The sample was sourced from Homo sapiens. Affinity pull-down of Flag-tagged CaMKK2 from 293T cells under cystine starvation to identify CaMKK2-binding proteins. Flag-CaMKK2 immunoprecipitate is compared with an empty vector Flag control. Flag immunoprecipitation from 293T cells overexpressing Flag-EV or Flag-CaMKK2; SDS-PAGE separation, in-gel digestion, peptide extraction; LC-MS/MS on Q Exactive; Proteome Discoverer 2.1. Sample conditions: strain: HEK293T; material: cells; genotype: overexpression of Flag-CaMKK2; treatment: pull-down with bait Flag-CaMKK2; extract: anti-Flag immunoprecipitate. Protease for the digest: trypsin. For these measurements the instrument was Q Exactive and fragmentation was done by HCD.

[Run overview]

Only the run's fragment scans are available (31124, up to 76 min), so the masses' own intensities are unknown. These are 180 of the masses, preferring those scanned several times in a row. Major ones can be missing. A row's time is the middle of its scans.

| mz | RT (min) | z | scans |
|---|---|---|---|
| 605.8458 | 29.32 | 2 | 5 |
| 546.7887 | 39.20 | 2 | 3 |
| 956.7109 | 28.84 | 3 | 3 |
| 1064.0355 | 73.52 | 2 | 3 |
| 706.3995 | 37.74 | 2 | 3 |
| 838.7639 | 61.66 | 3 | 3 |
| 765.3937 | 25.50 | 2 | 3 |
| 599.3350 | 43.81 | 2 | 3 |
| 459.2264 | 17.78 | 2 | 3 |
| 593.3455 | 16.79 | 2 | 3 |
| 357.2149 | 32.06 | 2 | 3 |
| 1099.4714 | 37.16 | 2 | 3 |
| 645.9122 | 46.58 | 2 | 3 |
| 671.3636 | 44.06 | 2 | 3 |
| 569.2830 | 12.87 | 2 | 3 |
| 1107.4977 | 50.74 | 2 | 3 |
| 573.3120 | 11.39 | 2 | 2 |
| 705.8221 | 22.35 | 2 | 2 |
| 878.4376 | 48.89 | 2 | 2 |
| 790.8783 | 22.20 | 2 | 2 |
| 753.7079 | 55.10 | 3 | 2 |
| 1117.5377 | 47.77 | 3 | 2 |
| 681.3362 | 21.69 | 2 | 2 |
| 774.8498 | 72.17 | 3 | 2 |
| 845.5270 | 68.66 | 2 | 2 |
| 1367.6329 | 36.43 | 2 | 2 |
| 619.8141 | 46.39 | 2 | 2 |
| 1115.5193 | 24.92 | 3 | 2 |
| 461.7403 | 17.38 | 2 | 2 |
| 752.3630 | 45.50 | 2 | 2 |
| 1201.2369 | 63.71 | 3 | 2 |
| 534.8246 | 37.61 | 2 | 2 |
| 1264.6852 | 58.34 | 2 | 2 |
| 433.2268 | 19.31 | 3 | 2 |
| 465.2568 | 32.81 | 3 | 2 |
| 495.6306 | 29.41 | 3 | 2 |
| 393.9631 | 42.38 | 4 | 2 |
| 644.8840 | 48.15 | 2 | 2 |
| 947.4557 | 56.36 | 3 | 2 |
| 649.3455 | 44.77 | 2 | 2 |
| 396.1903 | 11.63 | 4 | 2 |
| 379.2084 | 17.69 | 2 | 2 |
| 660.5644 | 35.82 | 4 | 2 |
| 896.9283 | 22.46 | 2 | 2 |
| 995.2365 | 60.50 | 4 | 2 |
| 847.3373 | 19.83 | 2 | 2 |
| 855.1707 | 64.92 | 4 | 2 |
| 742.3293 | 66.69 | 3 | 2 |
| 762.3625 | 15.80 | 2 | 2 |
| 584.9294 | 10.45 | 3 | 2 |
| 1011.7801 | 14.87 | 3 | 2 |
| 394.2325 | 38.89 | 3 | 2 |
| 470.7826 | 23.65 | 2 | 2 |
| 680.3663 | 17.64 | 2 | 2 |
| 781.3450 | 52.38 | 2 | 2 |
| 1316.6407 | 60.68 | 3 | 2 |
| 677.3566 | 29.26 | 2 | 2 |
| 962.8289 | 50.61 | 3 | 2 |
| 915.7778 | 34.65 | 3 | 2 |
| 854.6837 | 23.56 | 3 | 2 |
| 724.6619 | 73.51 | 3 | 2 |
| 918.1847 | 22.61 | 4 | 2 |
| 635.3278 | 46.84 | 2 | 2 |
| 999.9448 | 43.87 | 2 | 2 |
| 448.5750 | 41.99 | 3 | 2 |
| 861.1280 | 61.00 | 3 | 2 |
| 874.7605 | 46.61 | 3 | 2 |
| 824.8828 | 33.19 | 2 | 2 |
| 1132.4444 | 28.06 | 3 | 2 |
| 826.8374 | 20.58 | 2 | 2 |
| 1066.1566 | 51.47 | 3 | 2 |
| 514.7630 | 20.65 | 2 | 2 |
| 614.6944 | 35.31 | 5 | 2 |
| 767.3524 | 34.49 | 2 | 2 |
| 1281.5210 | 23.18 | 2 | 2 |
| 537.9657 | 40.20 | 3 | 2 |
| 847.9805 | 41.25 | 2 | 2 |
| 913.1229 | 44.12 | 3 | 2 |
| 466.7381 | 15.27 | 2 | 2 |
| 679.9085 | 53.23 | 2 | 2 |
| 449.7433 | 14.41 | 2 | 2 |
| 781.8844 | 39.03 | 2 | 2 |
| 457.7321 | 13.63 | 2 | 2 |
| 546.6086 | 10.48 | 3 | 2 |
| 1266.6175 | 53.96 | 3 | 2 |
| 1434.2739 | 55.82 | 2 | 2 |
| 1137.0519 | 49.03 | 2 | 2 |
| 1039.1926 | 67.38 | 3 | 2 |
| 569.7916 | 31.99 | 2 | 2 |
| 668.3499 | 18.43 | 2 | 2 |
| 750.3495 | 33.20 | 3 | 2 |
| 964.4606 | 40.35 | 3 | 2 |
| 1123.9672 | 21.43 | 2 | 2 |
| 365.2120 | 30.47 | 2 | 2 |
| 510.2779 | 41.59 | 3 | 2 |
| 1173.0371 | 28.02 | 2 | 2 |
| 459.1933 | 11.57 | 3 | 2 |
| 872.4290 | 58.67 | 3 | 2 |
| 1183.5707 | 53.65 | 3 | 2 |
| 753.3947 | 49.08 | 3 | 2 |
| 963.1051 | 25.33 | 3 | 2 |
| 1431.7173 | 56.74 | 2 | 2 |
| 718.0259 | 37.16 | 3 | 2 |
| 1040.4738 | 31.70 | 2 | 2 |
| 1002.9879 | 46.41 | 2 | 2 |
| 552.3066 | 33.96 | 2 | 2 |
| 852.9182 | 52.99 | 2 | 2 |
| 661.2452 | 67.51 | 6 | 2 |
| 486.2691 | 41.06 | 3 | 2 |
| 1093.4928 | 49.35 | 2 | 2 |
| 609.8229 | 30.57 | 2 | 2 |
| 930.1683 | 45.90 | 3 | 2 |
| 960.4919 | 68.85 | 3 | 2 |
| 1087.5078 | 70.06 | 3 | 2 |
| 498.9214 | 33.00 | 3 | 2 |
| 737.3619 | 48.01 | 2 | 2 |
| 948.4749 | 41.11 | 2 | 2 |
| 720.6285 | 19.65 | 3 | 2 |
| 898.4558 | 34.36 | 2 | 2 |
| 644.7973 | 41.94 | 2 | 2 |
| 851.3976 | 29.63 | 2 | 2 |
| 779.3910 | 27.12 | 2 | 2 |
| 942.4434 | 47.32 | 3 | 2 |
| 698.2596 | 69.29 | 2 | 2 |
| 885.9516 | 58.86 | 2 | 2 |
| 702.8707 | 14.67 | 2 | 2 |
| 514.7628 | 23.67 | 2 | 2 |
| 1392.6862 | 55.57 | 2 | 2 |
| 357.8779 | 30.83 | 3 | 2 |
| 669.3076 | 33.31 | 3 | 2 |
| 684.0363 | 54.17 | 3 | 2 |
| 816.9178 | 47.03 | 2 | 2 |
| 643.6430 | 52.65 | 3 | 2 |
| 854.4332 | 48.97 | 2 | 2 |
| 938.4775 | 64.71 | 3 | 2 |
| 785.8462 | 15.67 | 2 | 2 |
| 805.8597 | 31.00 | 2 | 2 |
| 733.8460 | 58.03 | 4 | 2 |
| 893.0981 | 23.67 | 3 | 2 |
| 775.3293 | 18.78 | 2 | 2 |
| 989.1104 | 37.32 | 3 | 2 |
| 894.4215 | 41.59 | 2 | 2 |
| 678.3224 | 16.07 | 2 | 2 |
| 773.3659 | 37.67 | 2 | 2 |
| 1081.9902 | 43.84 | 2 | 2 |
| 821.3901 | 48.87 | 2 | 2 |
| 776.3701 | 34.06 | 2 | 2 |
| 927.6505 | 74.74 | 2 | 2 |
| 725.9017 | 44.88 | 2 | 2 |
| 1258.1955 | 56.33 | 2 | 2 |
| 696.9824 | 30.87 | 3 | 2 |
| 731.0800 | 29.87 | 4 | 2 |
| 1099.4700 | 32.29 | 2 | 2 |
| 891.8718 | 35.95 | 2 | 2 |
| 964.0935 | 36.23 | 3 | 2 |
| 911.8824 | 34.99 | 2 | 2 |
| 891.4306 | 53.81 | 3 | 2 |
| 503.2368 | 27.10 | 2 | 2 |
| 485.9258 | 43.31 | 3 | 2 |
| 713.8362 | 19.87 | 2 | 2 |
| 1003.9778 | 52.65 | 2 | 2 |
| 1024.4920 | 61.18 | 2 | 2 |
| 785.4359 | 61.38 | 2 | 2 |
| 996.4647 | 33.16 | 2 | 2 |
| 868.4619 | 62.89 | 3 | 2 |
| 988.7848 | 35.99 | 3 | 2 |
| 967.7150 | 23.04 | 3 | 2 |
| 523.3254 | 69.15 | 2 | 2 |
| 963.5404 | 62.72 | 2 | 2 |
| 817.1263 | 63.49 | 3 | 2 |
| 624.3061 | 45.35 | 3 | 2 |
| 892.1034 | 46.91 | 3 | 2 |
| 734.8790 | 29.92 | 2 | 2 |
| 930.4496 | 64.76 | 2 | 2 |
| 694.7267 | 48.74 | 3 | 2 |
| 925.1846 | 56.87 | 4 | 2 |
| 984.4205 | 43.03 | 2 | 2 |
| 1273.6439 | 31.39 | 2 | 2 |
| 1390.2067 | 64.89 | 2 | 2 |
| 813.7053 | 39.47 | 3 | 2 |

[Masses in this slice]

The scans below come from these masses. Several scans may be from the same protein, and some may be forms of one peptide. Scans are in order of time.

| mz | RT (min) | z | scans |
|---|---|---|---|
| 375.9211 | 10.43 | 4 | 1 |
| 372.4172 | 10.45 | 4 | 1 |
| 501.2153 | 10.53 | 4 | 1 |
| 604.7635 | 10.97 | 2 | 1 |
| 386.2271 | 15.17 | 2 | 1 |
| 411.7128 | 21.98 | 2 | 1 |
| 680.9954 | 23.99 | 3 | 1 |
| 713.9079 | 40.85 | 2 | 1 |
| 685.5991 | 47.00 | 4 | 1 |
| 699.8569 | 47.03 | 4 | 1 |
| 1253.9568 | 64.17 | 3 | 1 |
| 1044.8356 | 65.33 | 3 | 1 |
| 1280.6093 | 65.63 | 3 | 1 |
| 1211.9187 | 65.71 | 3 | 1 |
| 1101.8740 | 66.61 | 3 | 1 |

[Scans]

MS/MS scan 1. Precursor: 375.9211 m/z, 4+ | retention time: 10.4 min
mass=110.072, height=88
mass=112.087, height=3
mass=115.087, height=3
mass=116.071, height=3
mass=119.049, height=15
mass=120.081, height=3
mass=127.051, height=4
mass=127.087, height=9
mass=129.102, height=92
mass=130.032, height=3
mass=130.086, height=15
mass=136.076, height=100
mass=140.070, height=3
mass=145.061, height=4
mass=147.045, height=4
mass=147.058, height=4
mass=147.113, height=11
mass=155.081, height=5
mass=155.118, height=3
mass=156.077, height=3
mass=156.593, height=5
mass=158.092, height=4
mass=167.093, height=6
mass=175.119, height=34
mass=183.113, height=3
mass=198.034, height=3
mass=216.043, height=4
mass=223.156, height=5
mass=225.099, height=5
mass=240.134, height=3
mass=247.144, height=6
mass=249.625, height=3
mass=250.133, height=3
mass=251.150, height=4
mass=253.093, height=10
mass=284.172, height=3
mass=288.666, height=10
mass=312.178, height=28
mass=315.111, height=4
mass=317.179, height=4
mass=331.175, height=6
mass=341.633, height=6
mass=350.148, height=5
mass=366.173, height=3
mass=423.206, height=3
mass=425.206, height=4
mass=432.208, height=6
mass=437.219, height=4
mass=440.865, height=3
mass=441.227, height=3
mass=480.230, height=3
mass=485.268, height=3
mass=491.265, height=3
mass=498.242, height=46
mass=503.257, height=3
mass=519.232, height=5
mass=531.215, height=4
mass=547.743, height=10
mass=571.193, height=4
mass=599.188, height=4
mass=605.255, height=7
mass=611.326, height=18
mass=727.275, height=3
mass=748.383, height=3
Fragment ions: imm H (110.072), imm R-NH3 (112.087), imm Y (136.076), y2++ (156.593), y1-NH3 (158.092), y1 (175.119), internal-HI-CO (223.156), internal-DH-CO (225.099), y4++ (249.625), y6+++ (250.133), internal-HI (251.150), internal-DH (253.093), y2 (312.178), y3-H2O (423.206), y7++ (432.208), y4-H2O (480.230), y4 (498.242), y8++ (519.232), y9++ (547.743), y10++ (605.255), y5 (611.326), y6 (748.383)
Putative peptide: YKDGC[Propionamide]DHIGEHR
P(correct): 90%

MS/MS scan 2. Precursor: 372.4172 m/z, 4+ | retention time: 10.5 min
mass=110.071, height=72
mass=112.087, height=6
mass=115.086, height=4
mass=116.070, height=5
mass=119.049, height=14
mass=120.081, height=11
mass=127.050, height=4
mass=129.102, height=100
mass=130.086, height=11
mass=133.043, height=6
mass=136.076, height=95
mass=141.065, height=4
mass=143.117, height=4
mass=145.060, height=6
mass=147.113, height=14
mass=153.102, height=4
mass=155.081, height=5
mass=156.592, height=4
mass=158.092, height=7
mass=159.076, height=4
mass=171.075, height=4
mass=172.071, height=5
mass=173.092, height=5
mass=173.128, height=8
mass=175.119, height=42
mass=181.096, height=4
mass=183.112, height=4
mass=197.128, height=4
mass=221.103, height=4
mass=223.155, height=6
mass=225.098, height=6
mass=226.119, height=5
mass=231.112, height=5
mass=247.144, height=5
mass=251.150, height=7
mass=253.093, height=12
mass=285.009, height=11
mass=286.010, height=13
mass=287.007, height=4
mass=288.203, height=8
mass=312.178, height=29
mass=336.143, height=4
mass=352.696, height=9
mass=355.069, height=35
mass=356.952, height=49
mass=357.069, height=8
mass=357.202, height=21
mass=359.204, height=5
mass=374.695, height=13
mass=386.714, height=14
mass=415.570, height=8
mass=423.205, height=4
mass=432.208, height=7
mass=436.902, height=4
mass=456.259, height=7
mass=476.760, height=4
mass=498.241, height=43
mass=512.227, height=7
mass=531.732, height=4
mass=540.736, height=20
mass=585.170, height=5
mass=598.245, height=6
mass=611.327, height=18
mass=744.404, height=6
Relative to scan 1, the neutral mass is about 14.02 Da lighter. Shared peaks include that scan's y1, y2, y2++, y4, y5 and y7++. Shifted by that mass, divided by the ion's charge: scan 1's y8++ to 512.227, y9++ to 540.736, y10++ to 598.245.
Fragment ions: imm H (110.071), imm R-NH3 (112.087), imm C(cam) (133.043), imm Y (136.076), y2++ (156.592), y1-NH3 (158.092), y1 (175.119), internal-HI-CO (223.155), internal-DH-CO (225.098), internal-HI (251.150), internal-DH (253.093), y2 (312.178), y6++ (374.695), y3-H2O (423.205), y7++ (432.208), y4 (498.241), y8++ (512.227), y9-H2O++ (531.732), y9++ (540.736), y10++ (598.245), y5 (611.327)
Putative peptide: YKDGC[Carbamidomethyl]DHIGEHR
P(correct): 99%

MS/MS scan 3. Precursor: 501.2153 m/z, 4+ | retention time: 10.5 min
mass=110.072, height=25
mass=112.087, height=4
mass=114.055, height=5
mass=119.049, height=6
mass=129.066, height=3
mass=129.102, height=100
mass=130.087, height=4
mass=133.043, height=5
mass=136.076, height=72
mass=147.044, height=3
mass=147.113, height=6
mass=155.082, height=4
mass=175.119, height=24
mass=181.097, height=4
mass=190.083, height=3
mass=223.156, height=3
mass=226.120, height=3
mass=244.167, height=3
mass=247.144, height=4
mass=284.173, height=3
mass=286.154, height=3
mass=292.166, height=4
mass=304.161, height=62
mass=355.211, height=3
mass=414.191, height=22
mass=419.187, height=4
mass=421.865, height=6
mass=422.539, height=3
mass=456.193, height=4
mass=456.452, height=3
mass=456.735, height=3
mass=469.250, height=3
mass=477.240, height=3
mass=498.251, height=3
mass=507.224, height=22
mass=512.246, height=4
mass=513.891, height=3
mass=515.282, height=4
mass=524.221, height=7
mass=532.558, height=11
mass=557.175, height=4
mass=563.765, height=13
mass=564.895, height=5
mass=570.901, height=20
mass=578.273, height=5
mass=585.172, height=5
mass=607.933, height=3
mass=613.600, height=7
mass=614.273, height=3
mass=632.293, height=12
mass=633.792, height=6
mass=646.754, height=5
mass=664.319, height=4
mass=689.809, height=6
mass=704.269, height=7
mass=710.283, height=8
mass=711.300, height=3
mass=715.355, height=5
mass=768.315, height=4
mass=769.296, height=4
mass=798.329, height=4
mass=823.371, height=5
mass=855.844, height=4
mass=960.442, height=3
Compared with scan 2, this peptide measures about 515.19 Da heavier. Recurring here: scan 2's y1. Moved by the same mass, divided by the ion's charge: scan 2's y2++ to 414.191 (y6++ here), y6++ to 632.293 (y10++ here), y7++ to 689.809 (y11++ here), y9++ to 798.329 (y13++ here), y10++ to 855.844 (y14++ here).
Fragment ions: imm H (110.072), imm R-NH3 (112.087), imm C(cam) (133.043), imm Y (136.076), y1 (175.119), y2-H2O (286.154), b2 (292.166), y2 (304.161), y6++ (414.191), y3 (419.187), y10+++ (421.865), y8++ (507.224), internal-HRDD (524.221), y13+++ (532.558), y9++ (563.765), y14+++ (570.901), y15+++ (613.600), y10++ (632.293), y11++ (689.809), y13++ (798.329), y14++ (855.844)
Putative peptide: YKDGC[Carbamidomethyl]DHIGEHRDDER
P(correct): 99%

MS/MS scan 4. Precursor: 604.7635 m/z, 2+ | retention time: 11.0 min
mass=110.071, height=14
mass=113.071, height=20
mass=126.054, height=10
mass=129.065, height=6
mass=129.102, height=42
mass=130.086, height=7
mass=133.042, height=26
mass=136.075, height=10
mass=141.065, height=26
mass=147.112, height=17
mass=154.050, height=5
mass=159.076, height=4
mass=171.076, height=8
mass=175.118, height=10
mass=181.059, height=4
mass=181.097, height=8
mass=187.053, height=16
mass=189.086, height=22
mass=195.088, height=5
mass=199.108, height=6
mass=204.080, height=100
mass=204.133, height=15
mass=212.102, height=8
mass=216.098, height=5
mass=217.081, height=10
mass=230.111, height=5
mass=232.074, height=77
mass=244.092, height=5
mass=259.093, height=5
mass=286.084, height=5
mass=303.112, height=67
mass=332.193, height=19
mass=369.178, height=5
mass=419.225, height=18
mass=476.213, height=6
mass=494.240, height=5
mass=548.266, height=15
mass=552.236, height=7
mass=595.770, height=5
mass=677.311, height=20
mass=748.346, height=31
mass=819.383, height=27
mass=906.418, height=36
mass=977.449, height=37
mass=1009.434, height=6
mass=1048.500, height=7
Fragment ions: internal-GA (129.065), y1-H2O (129.102), y1-NH3 (130.086), a1 (133.042), internal-AS-H2O (141.065), y1 (147.112), internal-AS (159.076), internal-ES-CO (189.086), a2 (204.080), y2 (204.133), internal-AAS-H2O (212.102), internal-SGA (216.098), internal-ES (217.081), internal-AAS (230.111), b2 (232.074), internal-EE (259.093), b3 (303.112), y4 (332.193), y5 (419.225), y6 (548.266), y7 (677.311), y8 (748.346), y9 (819.383), y10 (906.418), y11 (977.449), y12 (1048.500)
Putative peptide: C[Carbamidomethyl]AASAAEESGAGK
P(correct): 99%

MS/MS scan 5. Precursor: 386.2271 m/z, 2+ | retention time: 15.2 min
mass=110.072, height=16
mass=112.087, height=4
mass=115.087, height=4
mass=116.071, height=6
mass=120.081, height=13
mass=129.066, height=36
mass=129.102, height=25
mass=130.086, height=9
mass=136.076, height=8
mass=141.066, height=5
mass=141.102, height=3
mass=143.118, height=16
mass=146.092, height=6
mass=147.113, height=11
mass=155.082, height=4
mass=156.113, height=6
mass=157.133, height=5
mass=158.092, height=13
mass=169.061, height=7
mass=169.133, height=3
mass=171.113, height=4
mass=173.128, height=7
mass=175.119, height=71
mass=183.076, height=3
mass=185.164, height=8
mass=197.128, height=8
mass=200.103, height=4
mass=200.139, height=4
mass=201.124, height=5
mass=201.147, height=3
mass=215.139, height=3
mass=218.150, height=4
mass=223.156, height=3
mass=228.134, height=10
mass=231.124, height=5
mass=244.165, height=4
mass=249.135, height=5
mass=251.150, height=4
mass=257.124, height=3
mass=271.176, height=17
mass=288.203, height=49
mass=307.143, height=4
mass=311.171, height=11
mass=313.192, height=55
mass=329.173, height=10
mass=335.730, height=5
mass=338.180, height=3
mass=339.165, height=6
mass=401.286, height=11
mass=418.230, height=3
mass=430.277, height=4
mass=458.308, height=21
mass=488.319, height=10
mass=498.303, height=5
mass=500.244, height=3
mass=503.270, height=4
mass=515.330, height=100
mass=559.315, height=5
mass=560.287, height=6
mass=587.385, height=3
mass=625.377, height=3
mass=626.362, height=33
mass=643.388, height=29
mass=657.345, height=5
Fragment ions: imm R-NH3 (112.087), b2 (129.066), internal-GL-CO (143.118), y1-NH3 (158.092), internal-GL (171.113), y1 (175.119), internal-AQ (200.103), internal-GGL (228.134), b3 (257.124), y2-NH3 (271.176), y2 (288.203), y3 (401.286), y4 (458.308), y5-NH3 (498.303), y5 (515.330), y6-NH3 (626.362), y6 (643.388)
Putative peptide: GAQGGLLR
P(correct): 99%

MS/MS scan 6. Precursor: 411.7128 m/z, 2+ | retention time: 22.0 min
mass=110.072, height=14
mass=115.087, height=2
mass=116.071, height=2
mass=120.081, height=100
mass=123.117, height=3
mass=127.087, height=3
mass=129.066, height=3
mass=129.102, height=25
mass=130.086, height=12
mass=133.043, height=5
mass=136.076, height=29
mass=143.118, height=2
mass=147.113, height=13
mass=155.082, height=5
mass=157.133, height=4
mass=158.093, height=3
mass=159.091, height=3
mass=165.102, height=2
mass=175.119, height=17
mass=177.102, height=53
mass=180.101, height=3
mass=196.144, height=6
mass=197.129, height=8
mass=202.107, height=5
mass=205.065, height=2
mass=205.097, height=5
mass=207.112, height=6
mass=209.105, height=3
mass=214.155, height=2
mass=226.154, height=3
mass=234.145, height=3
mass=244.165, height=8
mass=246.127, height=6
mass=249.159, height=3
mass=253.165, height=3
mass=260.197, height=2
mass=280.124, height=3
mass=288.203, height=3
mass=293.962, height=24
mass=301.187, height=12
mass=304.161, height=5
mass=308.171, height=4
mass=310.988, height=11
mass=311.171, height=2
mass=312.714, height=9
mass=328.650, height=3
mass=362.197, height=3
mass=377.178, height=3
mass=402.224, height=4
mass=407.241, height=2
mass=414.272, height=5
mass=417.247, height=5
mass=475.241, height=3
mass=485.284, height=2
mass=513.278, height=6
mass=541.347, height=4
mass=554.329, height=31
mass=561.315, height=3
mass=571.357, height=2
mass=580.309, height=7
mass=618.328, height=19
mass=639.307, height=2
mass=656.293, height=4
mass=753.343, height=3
Fragment ions: imm F (120.081), internal-GP-CO (127.087), y1-H2O (129.102), y1-NH3 (130.086), y1 (147.113), internal-GP (155.082), a2 (177.102), internal-GM[Oxidation] (205.065), b2 (205.097), y2-H2O (226.154), y2 (244.165), y3 (301.187), y4 (414.272), y6-CH4SO (554.329), y6 (618.328)
Putative peptide: GFGM[Oxidation]IGPK
P(correct): 99%

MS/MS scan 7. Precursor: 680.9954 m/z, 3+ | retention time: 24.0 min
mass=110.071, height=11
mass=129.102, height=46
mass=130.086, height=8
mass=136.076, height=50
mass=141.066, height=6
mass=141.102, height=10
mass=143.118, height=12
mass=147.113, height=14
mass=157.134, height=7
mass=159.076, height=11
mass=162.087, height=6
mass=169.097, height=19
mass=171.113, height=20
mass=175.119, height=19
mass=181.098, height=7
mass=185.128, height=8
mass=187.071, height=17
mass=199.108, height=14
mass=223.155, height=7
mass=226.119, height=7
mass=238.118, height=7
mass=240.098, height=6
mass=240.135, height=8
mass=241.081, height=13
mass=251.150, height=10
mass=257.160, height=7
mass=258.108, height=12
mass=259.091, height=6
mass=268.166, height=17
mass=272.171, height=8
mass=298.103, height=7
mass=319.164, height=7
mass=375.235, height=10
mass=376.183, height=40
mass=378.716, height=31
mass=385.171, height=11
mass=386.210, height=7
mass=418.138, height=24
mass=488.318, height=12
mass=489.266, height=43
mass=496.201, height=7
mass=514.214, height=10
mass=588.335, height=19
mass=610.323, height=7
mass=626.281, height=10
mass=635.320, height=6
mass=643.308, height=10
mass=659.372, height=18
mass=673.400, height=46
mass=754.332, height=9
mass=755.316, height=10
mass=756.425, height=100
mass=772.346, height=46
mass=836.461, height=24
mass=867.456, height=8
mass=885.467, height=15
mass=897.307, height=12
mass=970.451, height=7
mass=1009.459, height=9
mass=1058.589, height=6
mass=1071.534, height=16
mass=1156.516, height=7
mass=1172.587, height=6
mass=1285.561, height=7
Fragment ions: y1-H2O (129.102), y1-NH3 (130.086), internal-TG-H2O (141.066), internal-PA-CO (141.102), internal-AV-CO (143.118), y1 (147.113), internal-TG (159.076), internal-PA (169.097), internal-AV (171.113), internal-PT-H2O (181.098), internal-GE (187.071), internal-PT (199.108), internal-QE-H2O (240.098), b2-NH3 (240.135), internal-EE-H2O (241.081), b2 (257.160), internal-QE (258.108), internal-EE (259.091), internal-PAV (268.166), y3 (319.164), y4 (376.183), y8++ (378.716), internal-EPTG (385.171), y5 (489.266), internal-PTGEE (514.214), y6 (588.335), b5-NH3 (626.281), y13++ (635.320), b5 (643.308), y7 (659.372), b6-H2O (754.332), b6-NH3 (755.316), y8 (756.425), b6 (772.346), y9-H2O (867.456), y9 (885.467), b8 (970.451), b9-H2O (1009.459), y11 (1071.534), b10 (1156.516), y12 (1172.587), b11 (1285.561)
Putative peptide: KQEEQEPTGEEPAVLGGDK
P(correct): 99%

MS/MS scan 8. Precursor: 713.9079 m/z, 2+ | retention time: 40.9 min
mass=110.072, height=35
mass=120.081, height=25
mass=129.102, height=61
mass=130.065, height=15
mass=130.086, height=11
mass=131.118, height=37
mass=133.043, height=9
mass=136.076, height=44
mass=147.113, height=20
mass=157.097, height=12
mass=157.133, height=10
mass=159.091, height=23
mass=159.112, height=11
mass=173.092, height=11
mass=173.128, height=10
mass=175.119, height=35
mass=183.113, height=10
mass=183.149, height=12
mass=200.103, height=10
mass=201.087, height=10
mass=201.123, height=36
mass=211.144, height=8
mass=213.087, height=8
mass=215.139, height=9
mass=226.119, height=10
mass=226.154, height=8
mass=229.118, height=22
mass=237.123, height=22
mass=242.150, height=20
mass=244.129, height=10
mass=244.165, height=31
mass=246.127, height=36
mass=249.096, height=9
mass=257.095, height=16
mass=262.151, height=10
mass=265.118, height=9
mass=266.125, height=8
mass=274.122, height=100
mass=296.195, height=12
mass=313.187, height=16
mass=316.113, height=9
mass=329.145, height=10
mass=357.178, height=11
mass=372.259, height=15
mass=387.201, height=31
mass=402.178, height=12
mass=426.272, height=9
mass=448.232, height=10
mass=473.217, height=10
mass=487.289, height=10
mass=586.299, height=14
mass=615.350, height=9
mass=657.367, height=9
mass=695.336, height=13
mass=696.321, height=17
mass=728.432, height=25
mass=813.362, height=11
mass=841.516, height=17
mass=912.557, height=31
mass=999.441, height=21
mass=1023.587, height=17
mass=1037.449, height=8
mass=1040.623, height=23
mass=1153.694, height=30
Fragment ions: y1-H2O (129.102), y1-NH3 (130.086), imm C(cam) (133.043), y1 (147.113), y2-H2O (226.154), y2 (244.165), a2 (246.127), b2 (274.122), internal-IQA (313.187), internal-LQD (357.178), y3 (372.259), b3 (387.201), internal-C[Carbamidomethyl]IQ (402.178), internal-IQAI (426.272), internal-C[Carbamidomethyl]IQA (473.217), y4 (487.289), b5 (586.299), y5 (615.350), y11++ (657.367), y6 (728.432), y7 (841.516), y8 (912.557), y9-NH3 (1023.587), y9 (1040.623), y10 (1153.694)
Putative peptide: IC[Carbamidomethyl]IQAILQDKPK
P(correct): 99%

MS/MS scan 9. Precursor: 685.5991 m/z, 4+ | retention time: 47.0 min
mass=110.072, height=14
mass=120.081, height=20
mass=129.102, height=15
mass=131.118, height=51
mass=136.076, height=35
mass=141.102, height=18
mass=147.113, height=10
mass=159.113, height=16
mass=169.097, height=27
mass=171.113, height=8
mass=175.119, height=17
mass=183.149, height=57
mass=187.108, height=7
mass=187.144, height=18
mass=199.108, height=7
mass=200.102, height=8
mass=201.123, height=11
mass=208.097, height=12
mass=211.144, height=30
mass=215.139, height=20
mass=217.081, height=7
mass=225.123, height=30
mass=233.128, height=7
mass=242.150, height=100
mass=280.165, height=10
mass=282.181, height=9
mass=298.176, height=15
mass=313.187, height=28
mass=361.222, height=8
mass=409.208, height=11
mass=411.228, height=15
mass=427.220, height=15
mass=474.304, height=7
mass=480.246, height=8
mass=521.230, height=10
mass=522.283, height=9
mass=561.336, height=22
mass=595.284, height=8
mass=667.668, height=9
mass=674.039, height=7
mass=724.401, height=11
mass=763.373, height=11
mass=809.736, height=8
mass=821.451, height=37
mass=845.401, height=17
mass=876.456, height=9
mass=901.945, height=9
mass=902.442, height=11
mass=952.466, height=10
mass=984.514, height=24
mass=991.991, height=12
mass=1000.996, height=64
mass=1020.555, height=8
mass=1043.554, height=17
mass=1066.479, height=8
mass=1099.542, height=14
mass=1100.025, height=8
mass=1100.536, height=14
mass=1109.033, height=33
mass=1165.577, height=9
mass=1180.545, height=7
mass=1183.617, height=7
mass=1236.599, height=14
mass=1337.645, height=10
Fragment ions: imm H (110.072), imm Y (136.076), internal-AP-CO (141.102), internal-VS-CO (159.113), internal-AP (169.097), internal-PT-CO (171.113), y1 (175.119), internal-PL-CO (183.149), internal-VS (187.108), internal-TL-CO (187.144), internal-PT (199.108), internal-QA (200.102), internal-LS (201.123), internal-PL (211.144), internal-TL (215.139), internal-SE (217.081), b2-NH3 (225.123), b2 (242.150), internal-PLS-H2O (280.165), internal-APL (282.181), internal-PLS (298.176), b3 (313.187), y3 (361.222), y7++ (411.228), internal-PLSE (427.220), y4 (474.304), y5 (561.336), y17+++ (667.668), y6 (724.401), y21+++ (809.736), y7 (821.451), y14++ (845.401), y15++ (901.945), y15++ iso1 (902.442), y16++ (952.466), y8 (984.514), y17-H2O++ (991.991), y17++ (1000.996), y9 (1099.542), y19-H2O++ (1100.025), y19-H2O++ iso1 (1100.536), y19++ (1109.033), y20++ (1165.577), y10 (1236.599), y11 (1337.645)
Putative peptide: LQAPLSEPTLSQHTHDYPYSLVSR
P(correct): 99%

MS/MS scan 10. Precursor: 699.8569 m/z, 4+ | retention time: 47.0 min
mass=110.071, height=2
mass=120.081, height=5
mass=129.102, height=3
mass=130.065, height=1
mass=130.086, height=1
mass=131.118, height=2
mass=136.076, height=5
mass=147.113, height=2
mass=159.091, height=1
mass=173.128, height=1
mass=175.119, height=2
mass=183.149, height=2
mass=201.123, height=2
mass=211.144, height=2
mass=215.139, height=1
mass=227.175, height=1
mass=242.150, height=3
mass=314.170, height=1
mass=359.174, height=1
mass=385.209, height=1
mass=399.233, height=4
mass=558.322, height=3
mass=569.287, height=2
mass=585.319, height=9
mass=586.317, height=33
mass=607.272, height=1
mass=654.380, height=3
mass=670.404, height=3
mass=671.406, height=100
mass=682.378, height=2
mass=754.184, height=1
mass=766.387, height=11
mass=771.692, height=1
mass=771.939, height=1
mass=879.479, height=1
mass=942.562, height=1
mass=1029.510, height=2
Fragment ions: nothing assigned
Putative peptide: unknown

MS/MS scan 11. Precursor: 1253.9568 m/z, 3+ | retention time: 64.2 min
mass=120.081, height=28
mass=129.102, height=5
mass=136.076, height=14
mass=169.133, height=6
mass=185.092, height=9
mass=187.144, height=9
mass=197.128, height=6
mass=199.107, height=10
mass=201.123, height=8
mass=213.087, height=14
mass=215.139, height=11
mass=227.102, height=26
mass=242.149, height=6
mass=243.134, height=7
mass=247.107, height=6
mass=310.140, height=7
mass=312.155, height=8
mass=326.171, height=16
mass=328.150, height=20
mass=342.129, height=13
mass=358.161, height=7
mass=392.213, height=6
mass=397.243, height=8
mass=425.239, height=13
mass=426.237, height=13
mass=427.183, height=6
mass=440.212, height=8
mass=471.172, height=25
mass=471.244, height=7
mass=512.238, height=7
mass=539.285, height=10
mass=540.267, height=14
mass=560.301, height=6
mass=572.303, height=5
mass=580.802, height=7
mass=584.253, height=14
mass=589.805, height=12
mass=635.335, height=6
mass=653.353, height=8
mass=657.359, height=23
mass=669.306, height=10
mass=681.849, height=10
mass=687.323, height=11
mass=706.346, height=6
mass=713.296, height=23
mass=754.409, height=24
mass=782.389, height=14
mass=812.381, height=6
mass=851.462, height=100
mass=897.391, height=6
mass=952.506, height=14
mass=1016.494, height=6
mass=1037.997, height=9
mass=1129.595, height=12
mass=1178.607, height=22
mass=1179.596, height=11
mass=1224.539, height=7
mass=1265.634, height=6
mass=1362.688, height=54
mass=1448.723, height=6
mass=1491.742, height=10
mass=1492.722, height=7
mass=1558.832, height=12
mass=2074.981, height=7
Fragment ions: imm F (120.081), y1-H2O (129.102), internal-VP-CO (169.133), internal-PS (185.092), internal-VP (197.128), internal-TP (199.107), y2-NH3 (201.123), internal-PD (213.087), a2 (215.139), internal-EP (227.102), b2 (243.134), internal-PET-H2O (310.140), internal-VPD (312.155), internal-PDL (326.171), internal-PET (328.150), internal-PDE (342.129), b3 (358.161), y4 (392.213), internal-PDLV (425.239), y9++ (426.237), internal-LNPD (440.212), internal-PDEE (471.172), b4 (471.244), internal-PSPET (512.238), y6 (560.301), y12-H2O++ (580.802), internal-PDEEI (584.253), y12++ (589.805), y7 (657.359), b6-H2O (669.306), y14++ (681.849), b6 (687.323), internal-PDEEIE (713.296), y8 (754.409), b7-H2O (782.389), y9 (851.462), y10 (952.506), b9-H2O (1016.494), y20++ (1037.997), y12 (1178.607), y13 (1265.634), y14 (1362.688), y15 (1491.742), y20 (2074.981)
Putative peptide: EIDLESIFSLNPDLVPDEEIEPSPETPPPPASSAK
P(correct): 90%

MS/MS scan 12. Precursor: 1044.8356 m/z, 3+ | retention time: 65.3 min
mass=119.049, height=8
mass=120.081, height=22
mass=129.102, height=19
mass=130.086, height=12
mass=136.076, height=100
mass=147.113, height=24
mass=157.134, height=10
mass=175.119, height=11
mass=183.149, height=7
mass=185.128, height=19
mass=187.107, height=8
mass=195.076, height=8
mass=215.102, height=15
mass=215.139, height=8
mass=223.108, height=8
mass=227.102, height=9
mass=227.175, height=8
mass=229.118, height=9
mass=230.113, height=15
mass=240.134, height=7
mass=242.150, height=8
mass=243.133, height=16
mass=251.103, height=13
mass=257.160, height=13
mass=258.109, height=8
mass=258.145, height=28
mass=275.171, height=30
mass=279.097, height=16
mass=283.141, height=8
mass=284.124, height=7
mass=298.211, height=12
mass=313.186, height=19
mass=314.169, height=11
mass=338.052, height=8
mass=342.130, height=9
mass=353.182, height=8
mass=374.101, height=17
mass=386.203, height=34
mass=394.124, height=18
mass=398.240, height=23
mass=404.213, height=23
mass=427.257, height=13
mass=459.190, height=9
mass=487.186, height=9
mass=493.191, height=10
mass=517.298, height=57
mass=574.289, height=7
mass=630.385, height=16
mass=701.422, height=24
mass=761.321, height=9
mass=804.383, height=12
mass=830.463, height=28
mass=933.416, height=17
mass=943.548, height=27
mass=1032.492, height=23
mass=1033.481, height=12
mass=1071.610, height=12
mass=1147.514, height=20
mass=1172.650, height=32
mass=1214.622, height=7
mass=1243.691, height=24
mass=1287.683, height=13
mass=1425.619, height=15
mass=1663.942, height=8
Fragment ions: y1-H2O (129.102), y1-NH3 (130.086), imm Y (136.076), y1 (147.113), a2 (157.134), b2 (185.128), internal-VD-CO (187.107), internal-VD (215.102), internal-LE-CO (215.139), internal-SY-CO (223.108), internal-LL (227.175), internal-EV (229.118), internal-TQ (230.113), internal-QL (242.150), internal-LE (243.133), internal-SY (251.103), y2-H2O (257.160), internal-EQ (258.109), y2-NH3 (258.145), y2 (275.171), internal-DY (279.097), b3 (298.211), internal-LEA (314.169), y3-H2O (386.203), internal-DYD (394.124), y3 (404.213), b4 (427.257), internal-VDYD (493.191), y4 (517.298), b5 (574.289), y5 (630.385), y6 (701.422), b7 (804.383), y7 (830.463), b8 (933.416), y8 (943.548), b9 (1032.492), y9 (1071.610), b10 (1147.514), y10 (1172.650), y11 (1243.691), b12 (1425.619)
Putative peptide: ALLEM[Oxidation]TEEVDYDVDSYATQLEAILEQK
P(correct): 99%

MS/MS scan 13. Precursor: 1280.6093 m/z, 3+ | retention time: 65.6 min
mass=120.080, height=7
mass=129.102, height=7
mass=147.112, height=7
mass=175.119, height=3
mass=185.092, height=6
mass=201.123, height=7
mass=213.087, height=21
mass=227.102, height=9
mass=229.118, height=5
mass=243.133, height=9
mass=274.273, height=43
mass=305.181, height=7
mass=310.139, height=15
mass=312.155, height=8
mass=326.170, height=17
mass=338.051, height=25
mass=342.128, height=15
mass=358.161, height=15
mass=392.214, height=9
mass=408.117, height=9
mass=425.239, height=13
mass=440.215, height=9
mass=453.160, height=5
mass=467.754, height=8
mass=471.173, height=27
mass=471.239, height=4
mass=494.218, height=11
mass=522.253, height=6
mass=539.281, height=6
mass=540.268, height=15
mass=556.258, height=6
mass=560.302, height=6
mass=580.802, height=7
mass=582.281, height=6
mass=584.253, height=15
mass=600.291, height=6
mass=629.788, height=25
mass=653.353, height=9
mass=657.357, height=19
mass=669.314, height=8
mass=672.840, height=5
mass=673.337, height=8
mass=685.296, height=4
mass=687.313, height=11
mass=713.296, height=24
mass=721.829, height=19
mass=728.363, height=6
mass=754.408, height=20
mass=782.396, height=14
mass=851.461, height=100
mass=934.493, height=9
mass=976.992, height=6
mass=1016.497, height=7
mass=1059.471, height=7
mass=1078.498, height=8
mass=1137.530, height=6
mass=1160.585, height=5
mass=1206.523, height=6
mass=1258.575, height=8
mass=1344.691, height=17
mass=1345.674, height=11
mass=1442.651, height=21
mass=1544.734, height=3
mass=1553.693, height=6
Relative to scan 11, this peptide measures about 79.96 Da heavier. Recurring here: scan 11's b3, b4, b6, y4, y6, y7, y8 and y9. Moved by the same mass, divided by the ion's charge: scan 11's y12 to 1258.575, y12++ to 629.788, y14 to 1442.651, y14++ to 721.829.
Fragment ions: imm F (120.080), y1-H2O (129.102), y1 (147.112), internal-PS (185.092), y2-NH3 (201.123), internal-PD (213.087), internal-EP (227.102), internal-ID (229.118), b2 (243.133), y3 (305.181), internal-VPD (312.155), internal-PDL (326.170), internal-PDE (342.128), b3 (358.161), y4 (392.214), internal-PET[Phospho] (408.117), internal-PDLV (425.239), internal-LNPD (440.215), y10-H3PO4++ (467.754), internal-PDEE (471.173), b4 (471.239), y6 (560.302), y12-H3PO4++ (580.802), b5-H2O (582.281), internal-PDEEI (584.253), b5 (600.291), y12++ (629.788), y7 (657.357), b6-H2O (669.314), y14-H3PO4++ (672.840), y14-H3PO4++ iso1 (673.337), b6 (687.313), internal-PDEEIE (713.296), y14++ (721.829), y8 (754.408), b7-H2O (782.396), y9 (851.461), y10-H3PO4 (934.493), b9-H2O (1016.497), y12-H3PO4 (1160.585), y12 (1258.575), y14-H3PO4 (1344.691), y14 (1442.651), y15-H2O (1553.693)
Putative peptide: EIDLESIFSLNPDLVPDEEIEPSPET[Phospho]PPPPASSAK
P(correct): 90%

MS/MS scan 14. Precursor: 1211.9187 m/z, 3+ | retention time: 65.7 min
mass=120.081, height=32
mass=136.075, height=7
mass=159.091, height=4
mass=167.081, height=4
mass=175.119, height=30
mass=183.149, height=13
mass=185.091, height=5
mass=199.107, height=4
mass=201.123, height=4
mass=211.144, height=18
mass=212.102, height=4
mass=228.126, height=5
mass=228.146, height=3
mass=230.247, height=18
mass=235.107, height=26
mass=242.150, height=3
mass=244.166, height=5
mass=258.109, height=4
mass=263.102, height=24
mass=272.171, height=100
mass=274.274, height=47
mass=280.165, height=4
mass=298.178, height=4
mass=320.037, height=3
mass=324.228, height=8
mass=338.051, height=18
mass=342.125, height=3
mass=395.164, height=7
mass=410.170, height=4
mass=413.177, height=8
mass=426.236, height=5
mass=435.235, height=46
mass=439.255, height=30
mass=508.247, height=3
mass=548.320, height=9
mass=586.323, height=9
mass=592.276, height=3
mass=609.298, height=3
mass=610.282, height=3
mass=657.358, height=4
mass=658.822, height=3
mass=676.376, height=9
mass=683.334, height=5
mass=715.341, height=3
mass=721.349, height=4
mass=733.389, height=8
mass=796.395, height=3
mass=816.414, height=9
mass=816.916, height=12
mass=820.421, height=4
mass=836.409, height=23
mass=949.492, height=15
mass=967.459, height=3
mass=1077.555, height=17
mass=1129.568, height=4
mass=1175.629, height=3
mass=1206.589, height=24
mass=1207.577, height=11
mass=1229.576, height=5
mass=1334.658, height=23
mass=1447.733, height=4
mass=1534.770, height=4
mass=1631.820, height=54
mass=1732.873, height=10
Fragment ions: imm F (120.081), imm Y (136.075), internal-PS-H2O (167.081), y1 (175.119), internal-PL-CO (183.149), internal-PS (185.091), internal-TP (199.107), internal-SL (201.123), internal-PL (211.144), internal-PN (212.102), a2 (235.107), internal-LQ (242.150), internal-QE (258.109), b2 (263.102), y2 (272.171), internal-PSL-H2O (280.165), internal-PSL (298.178), internal-PLL (324.228), b3 (410.170), internal-PNNS (413.177), internal-PSLQ (426.236), y3 (435.235), internal-PLLD (439.255), y4 (548.320), internal-PLLDF (586.323), internal-PLLDFA (657.358), y10-H2O++ (658.822), y5 (676.376), internal-PSLQEQ (683.334), b6 (733.389), y13++ (816.414), y13++ iso1 (816.916), y6 (836.409), y7 (949.492), y8 (1077.555), y19++ (1129.568), y9 (1206.589), b10 (1229.576), y10 (1334.658), y11 (1447.733), y12 (1534.770), y13 (1631.820), y14 (1732.873)
Putative peptide: DFFPLLDFAYM[Oxidation]PNNSLTPSLQEQLC[Carbamidomethyl]QLYPR
P(correct): 99%

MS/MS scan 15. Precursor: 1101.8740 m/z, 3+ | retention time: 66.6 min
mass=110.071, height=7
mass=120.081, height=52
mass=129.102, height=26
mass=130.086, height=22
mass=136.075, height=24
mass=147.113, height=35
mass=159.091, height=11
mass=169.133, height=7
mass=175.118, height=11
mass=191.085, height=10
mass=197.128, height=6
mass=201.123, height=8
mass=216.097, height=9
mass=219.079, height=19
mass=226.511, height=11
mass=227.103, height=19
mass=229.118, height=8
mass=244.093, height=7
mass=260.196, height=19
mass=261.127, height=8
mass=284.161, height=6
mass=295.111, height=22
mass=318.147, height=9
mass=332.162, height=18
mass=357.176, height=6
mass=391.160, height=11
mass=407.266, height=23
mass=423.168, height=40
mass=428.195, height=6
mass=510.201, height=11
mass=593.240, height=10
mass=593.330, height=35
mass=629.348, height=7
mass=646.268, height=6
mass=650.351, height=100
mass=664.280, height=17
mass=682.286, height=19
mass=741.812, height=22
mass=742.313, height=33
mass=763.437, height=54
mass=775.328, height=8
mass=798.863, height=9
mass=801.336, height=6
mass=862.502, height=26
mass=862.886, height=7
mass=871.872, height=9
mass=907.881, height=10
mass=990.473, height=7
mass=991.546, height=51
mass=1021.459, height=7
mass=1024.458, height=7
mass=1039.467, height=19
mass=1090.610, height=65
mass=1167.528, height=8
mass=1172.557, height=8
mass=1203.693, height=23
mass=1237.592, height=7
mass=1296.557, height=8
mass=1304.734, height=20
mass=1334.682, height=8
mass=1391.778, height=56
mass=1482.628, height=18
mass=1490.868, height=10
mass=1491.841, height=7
Fragment ions: imm F (120.081), y1-H2O (129.102), y1-NH3 (130.086), y1 (147.113), internal-M[Oxidation]A-CO (191.085), internal-VE-CO (201.123), internal-QS (216.097), internal-M[Oxidation]A (219.079), internal-VE (229.118), internal-GGE (244.093), y2 (260.196), internal-LM[Oxidation] (261.127), b2 (295.111), internal-M[Oxidation]AV (318.147), internal-ALM[Oxidation] (332.162), internal-VQE (357.176), internal-GGEF (391.160), y3 (407.266), b3 (423.168), b4 (510.201), b5-H2O (593.240), y5 (593.330), y6 (650.351), b6-H2O (664.280), b6 (682.286), y7 (763.437), y8 (862.502), y9 (991.546), b11-H2O (1021.459), b11 (1039.467), y10 (1090.610), b12 (1167.528), y11 (1203.693), b13 (1296.557), y12 (1304.734), y13 (1391.778), b15 (1482.628), y14 (1490.868)
Putative peptide: M[Oxidation]FQSTAGSGGVQEDALM[Oxidation]AVSTLVEVLGGEFLK
P(correct): 99%

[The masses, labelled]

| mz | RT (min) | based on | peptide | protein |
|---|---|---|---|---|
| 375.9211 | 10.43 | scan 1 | YKDGC[Propionamide]DHIGEHR | ALKBH2 |
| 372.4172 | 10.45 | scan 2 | YKDGC[Carbamidomethyl]DHIGEHR | ALKBH2 |
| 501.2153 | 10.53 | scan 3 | YKDGC[Carbamidomethyl]DHIGEHRDDER | ALKBH2 |
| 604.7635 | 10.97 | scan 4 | C[Carbamidomethyl]AASAAEESGAGK | SHB |
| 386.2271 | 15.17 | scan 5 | GAQGGLLR | ALKBH2 |
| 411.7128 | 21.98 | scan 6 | GFGM[Oxidation]IGPK | TMEM214 |
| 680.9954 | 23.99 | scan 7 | KQEEQEPTGEEPAVLGGDK | ALKBH2 |
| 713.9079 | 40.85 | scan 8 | IC[Carbamidomethyl]IQAILQDKPK | TMEM214 |
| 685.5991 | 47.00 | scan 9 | LQAPLSEPTLSQHTHDYPYSLVSR | TMEM214 |
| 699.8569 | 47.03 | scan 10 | unknown | - |
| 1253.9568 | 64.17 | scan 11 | EIDLESIFSLNPDLVPDEEIEPSPETPPPPASSAK | KIF2A |
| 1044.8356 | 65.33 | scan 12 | ALLEM[Oxidation]TEEVDYDVDSYATQLEAILEQK | KIF2A |
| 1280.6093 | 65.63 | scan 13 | EIDLESIFSLNPDLVPDEEIEPSPET[Phospho]PPPPASSAK | KIF2A |
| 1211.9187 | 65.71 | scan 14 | DFFPLLDFAYM[Oxidation]PNNSLTPSLQEQLC[Carbamidomethyl]QLYPR | TMEM214 |
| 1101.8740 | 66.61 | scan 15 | M[Oxidation]FQSTAGSGGVQEDALM[Oxidation]AVSTLVEVLGGEFLK | KPNB1 |

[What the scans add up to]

- Scans 1, 2, 3, 5 and 7: 4 peptides of DNA oxidative demethylase ALKBH2 (ALKBH2, Q6NS38). These scans cover residues 8-34 and 161-176 of its 261 residues.
- Scans 6, 8, 9 and 14: 4 peptides of Transmembrane protein 214 (TMEM214, Q6NUQ4). These scans cover residues 153-176, 221-232 and 311-348 of its 689 residues.
- Scans 11, 12 and 13: 2 peptides of Kinesin-like protein KIF2A (KIF2A, O00139). These scans cover residues 53-87 and 644-670 of its 706 residues.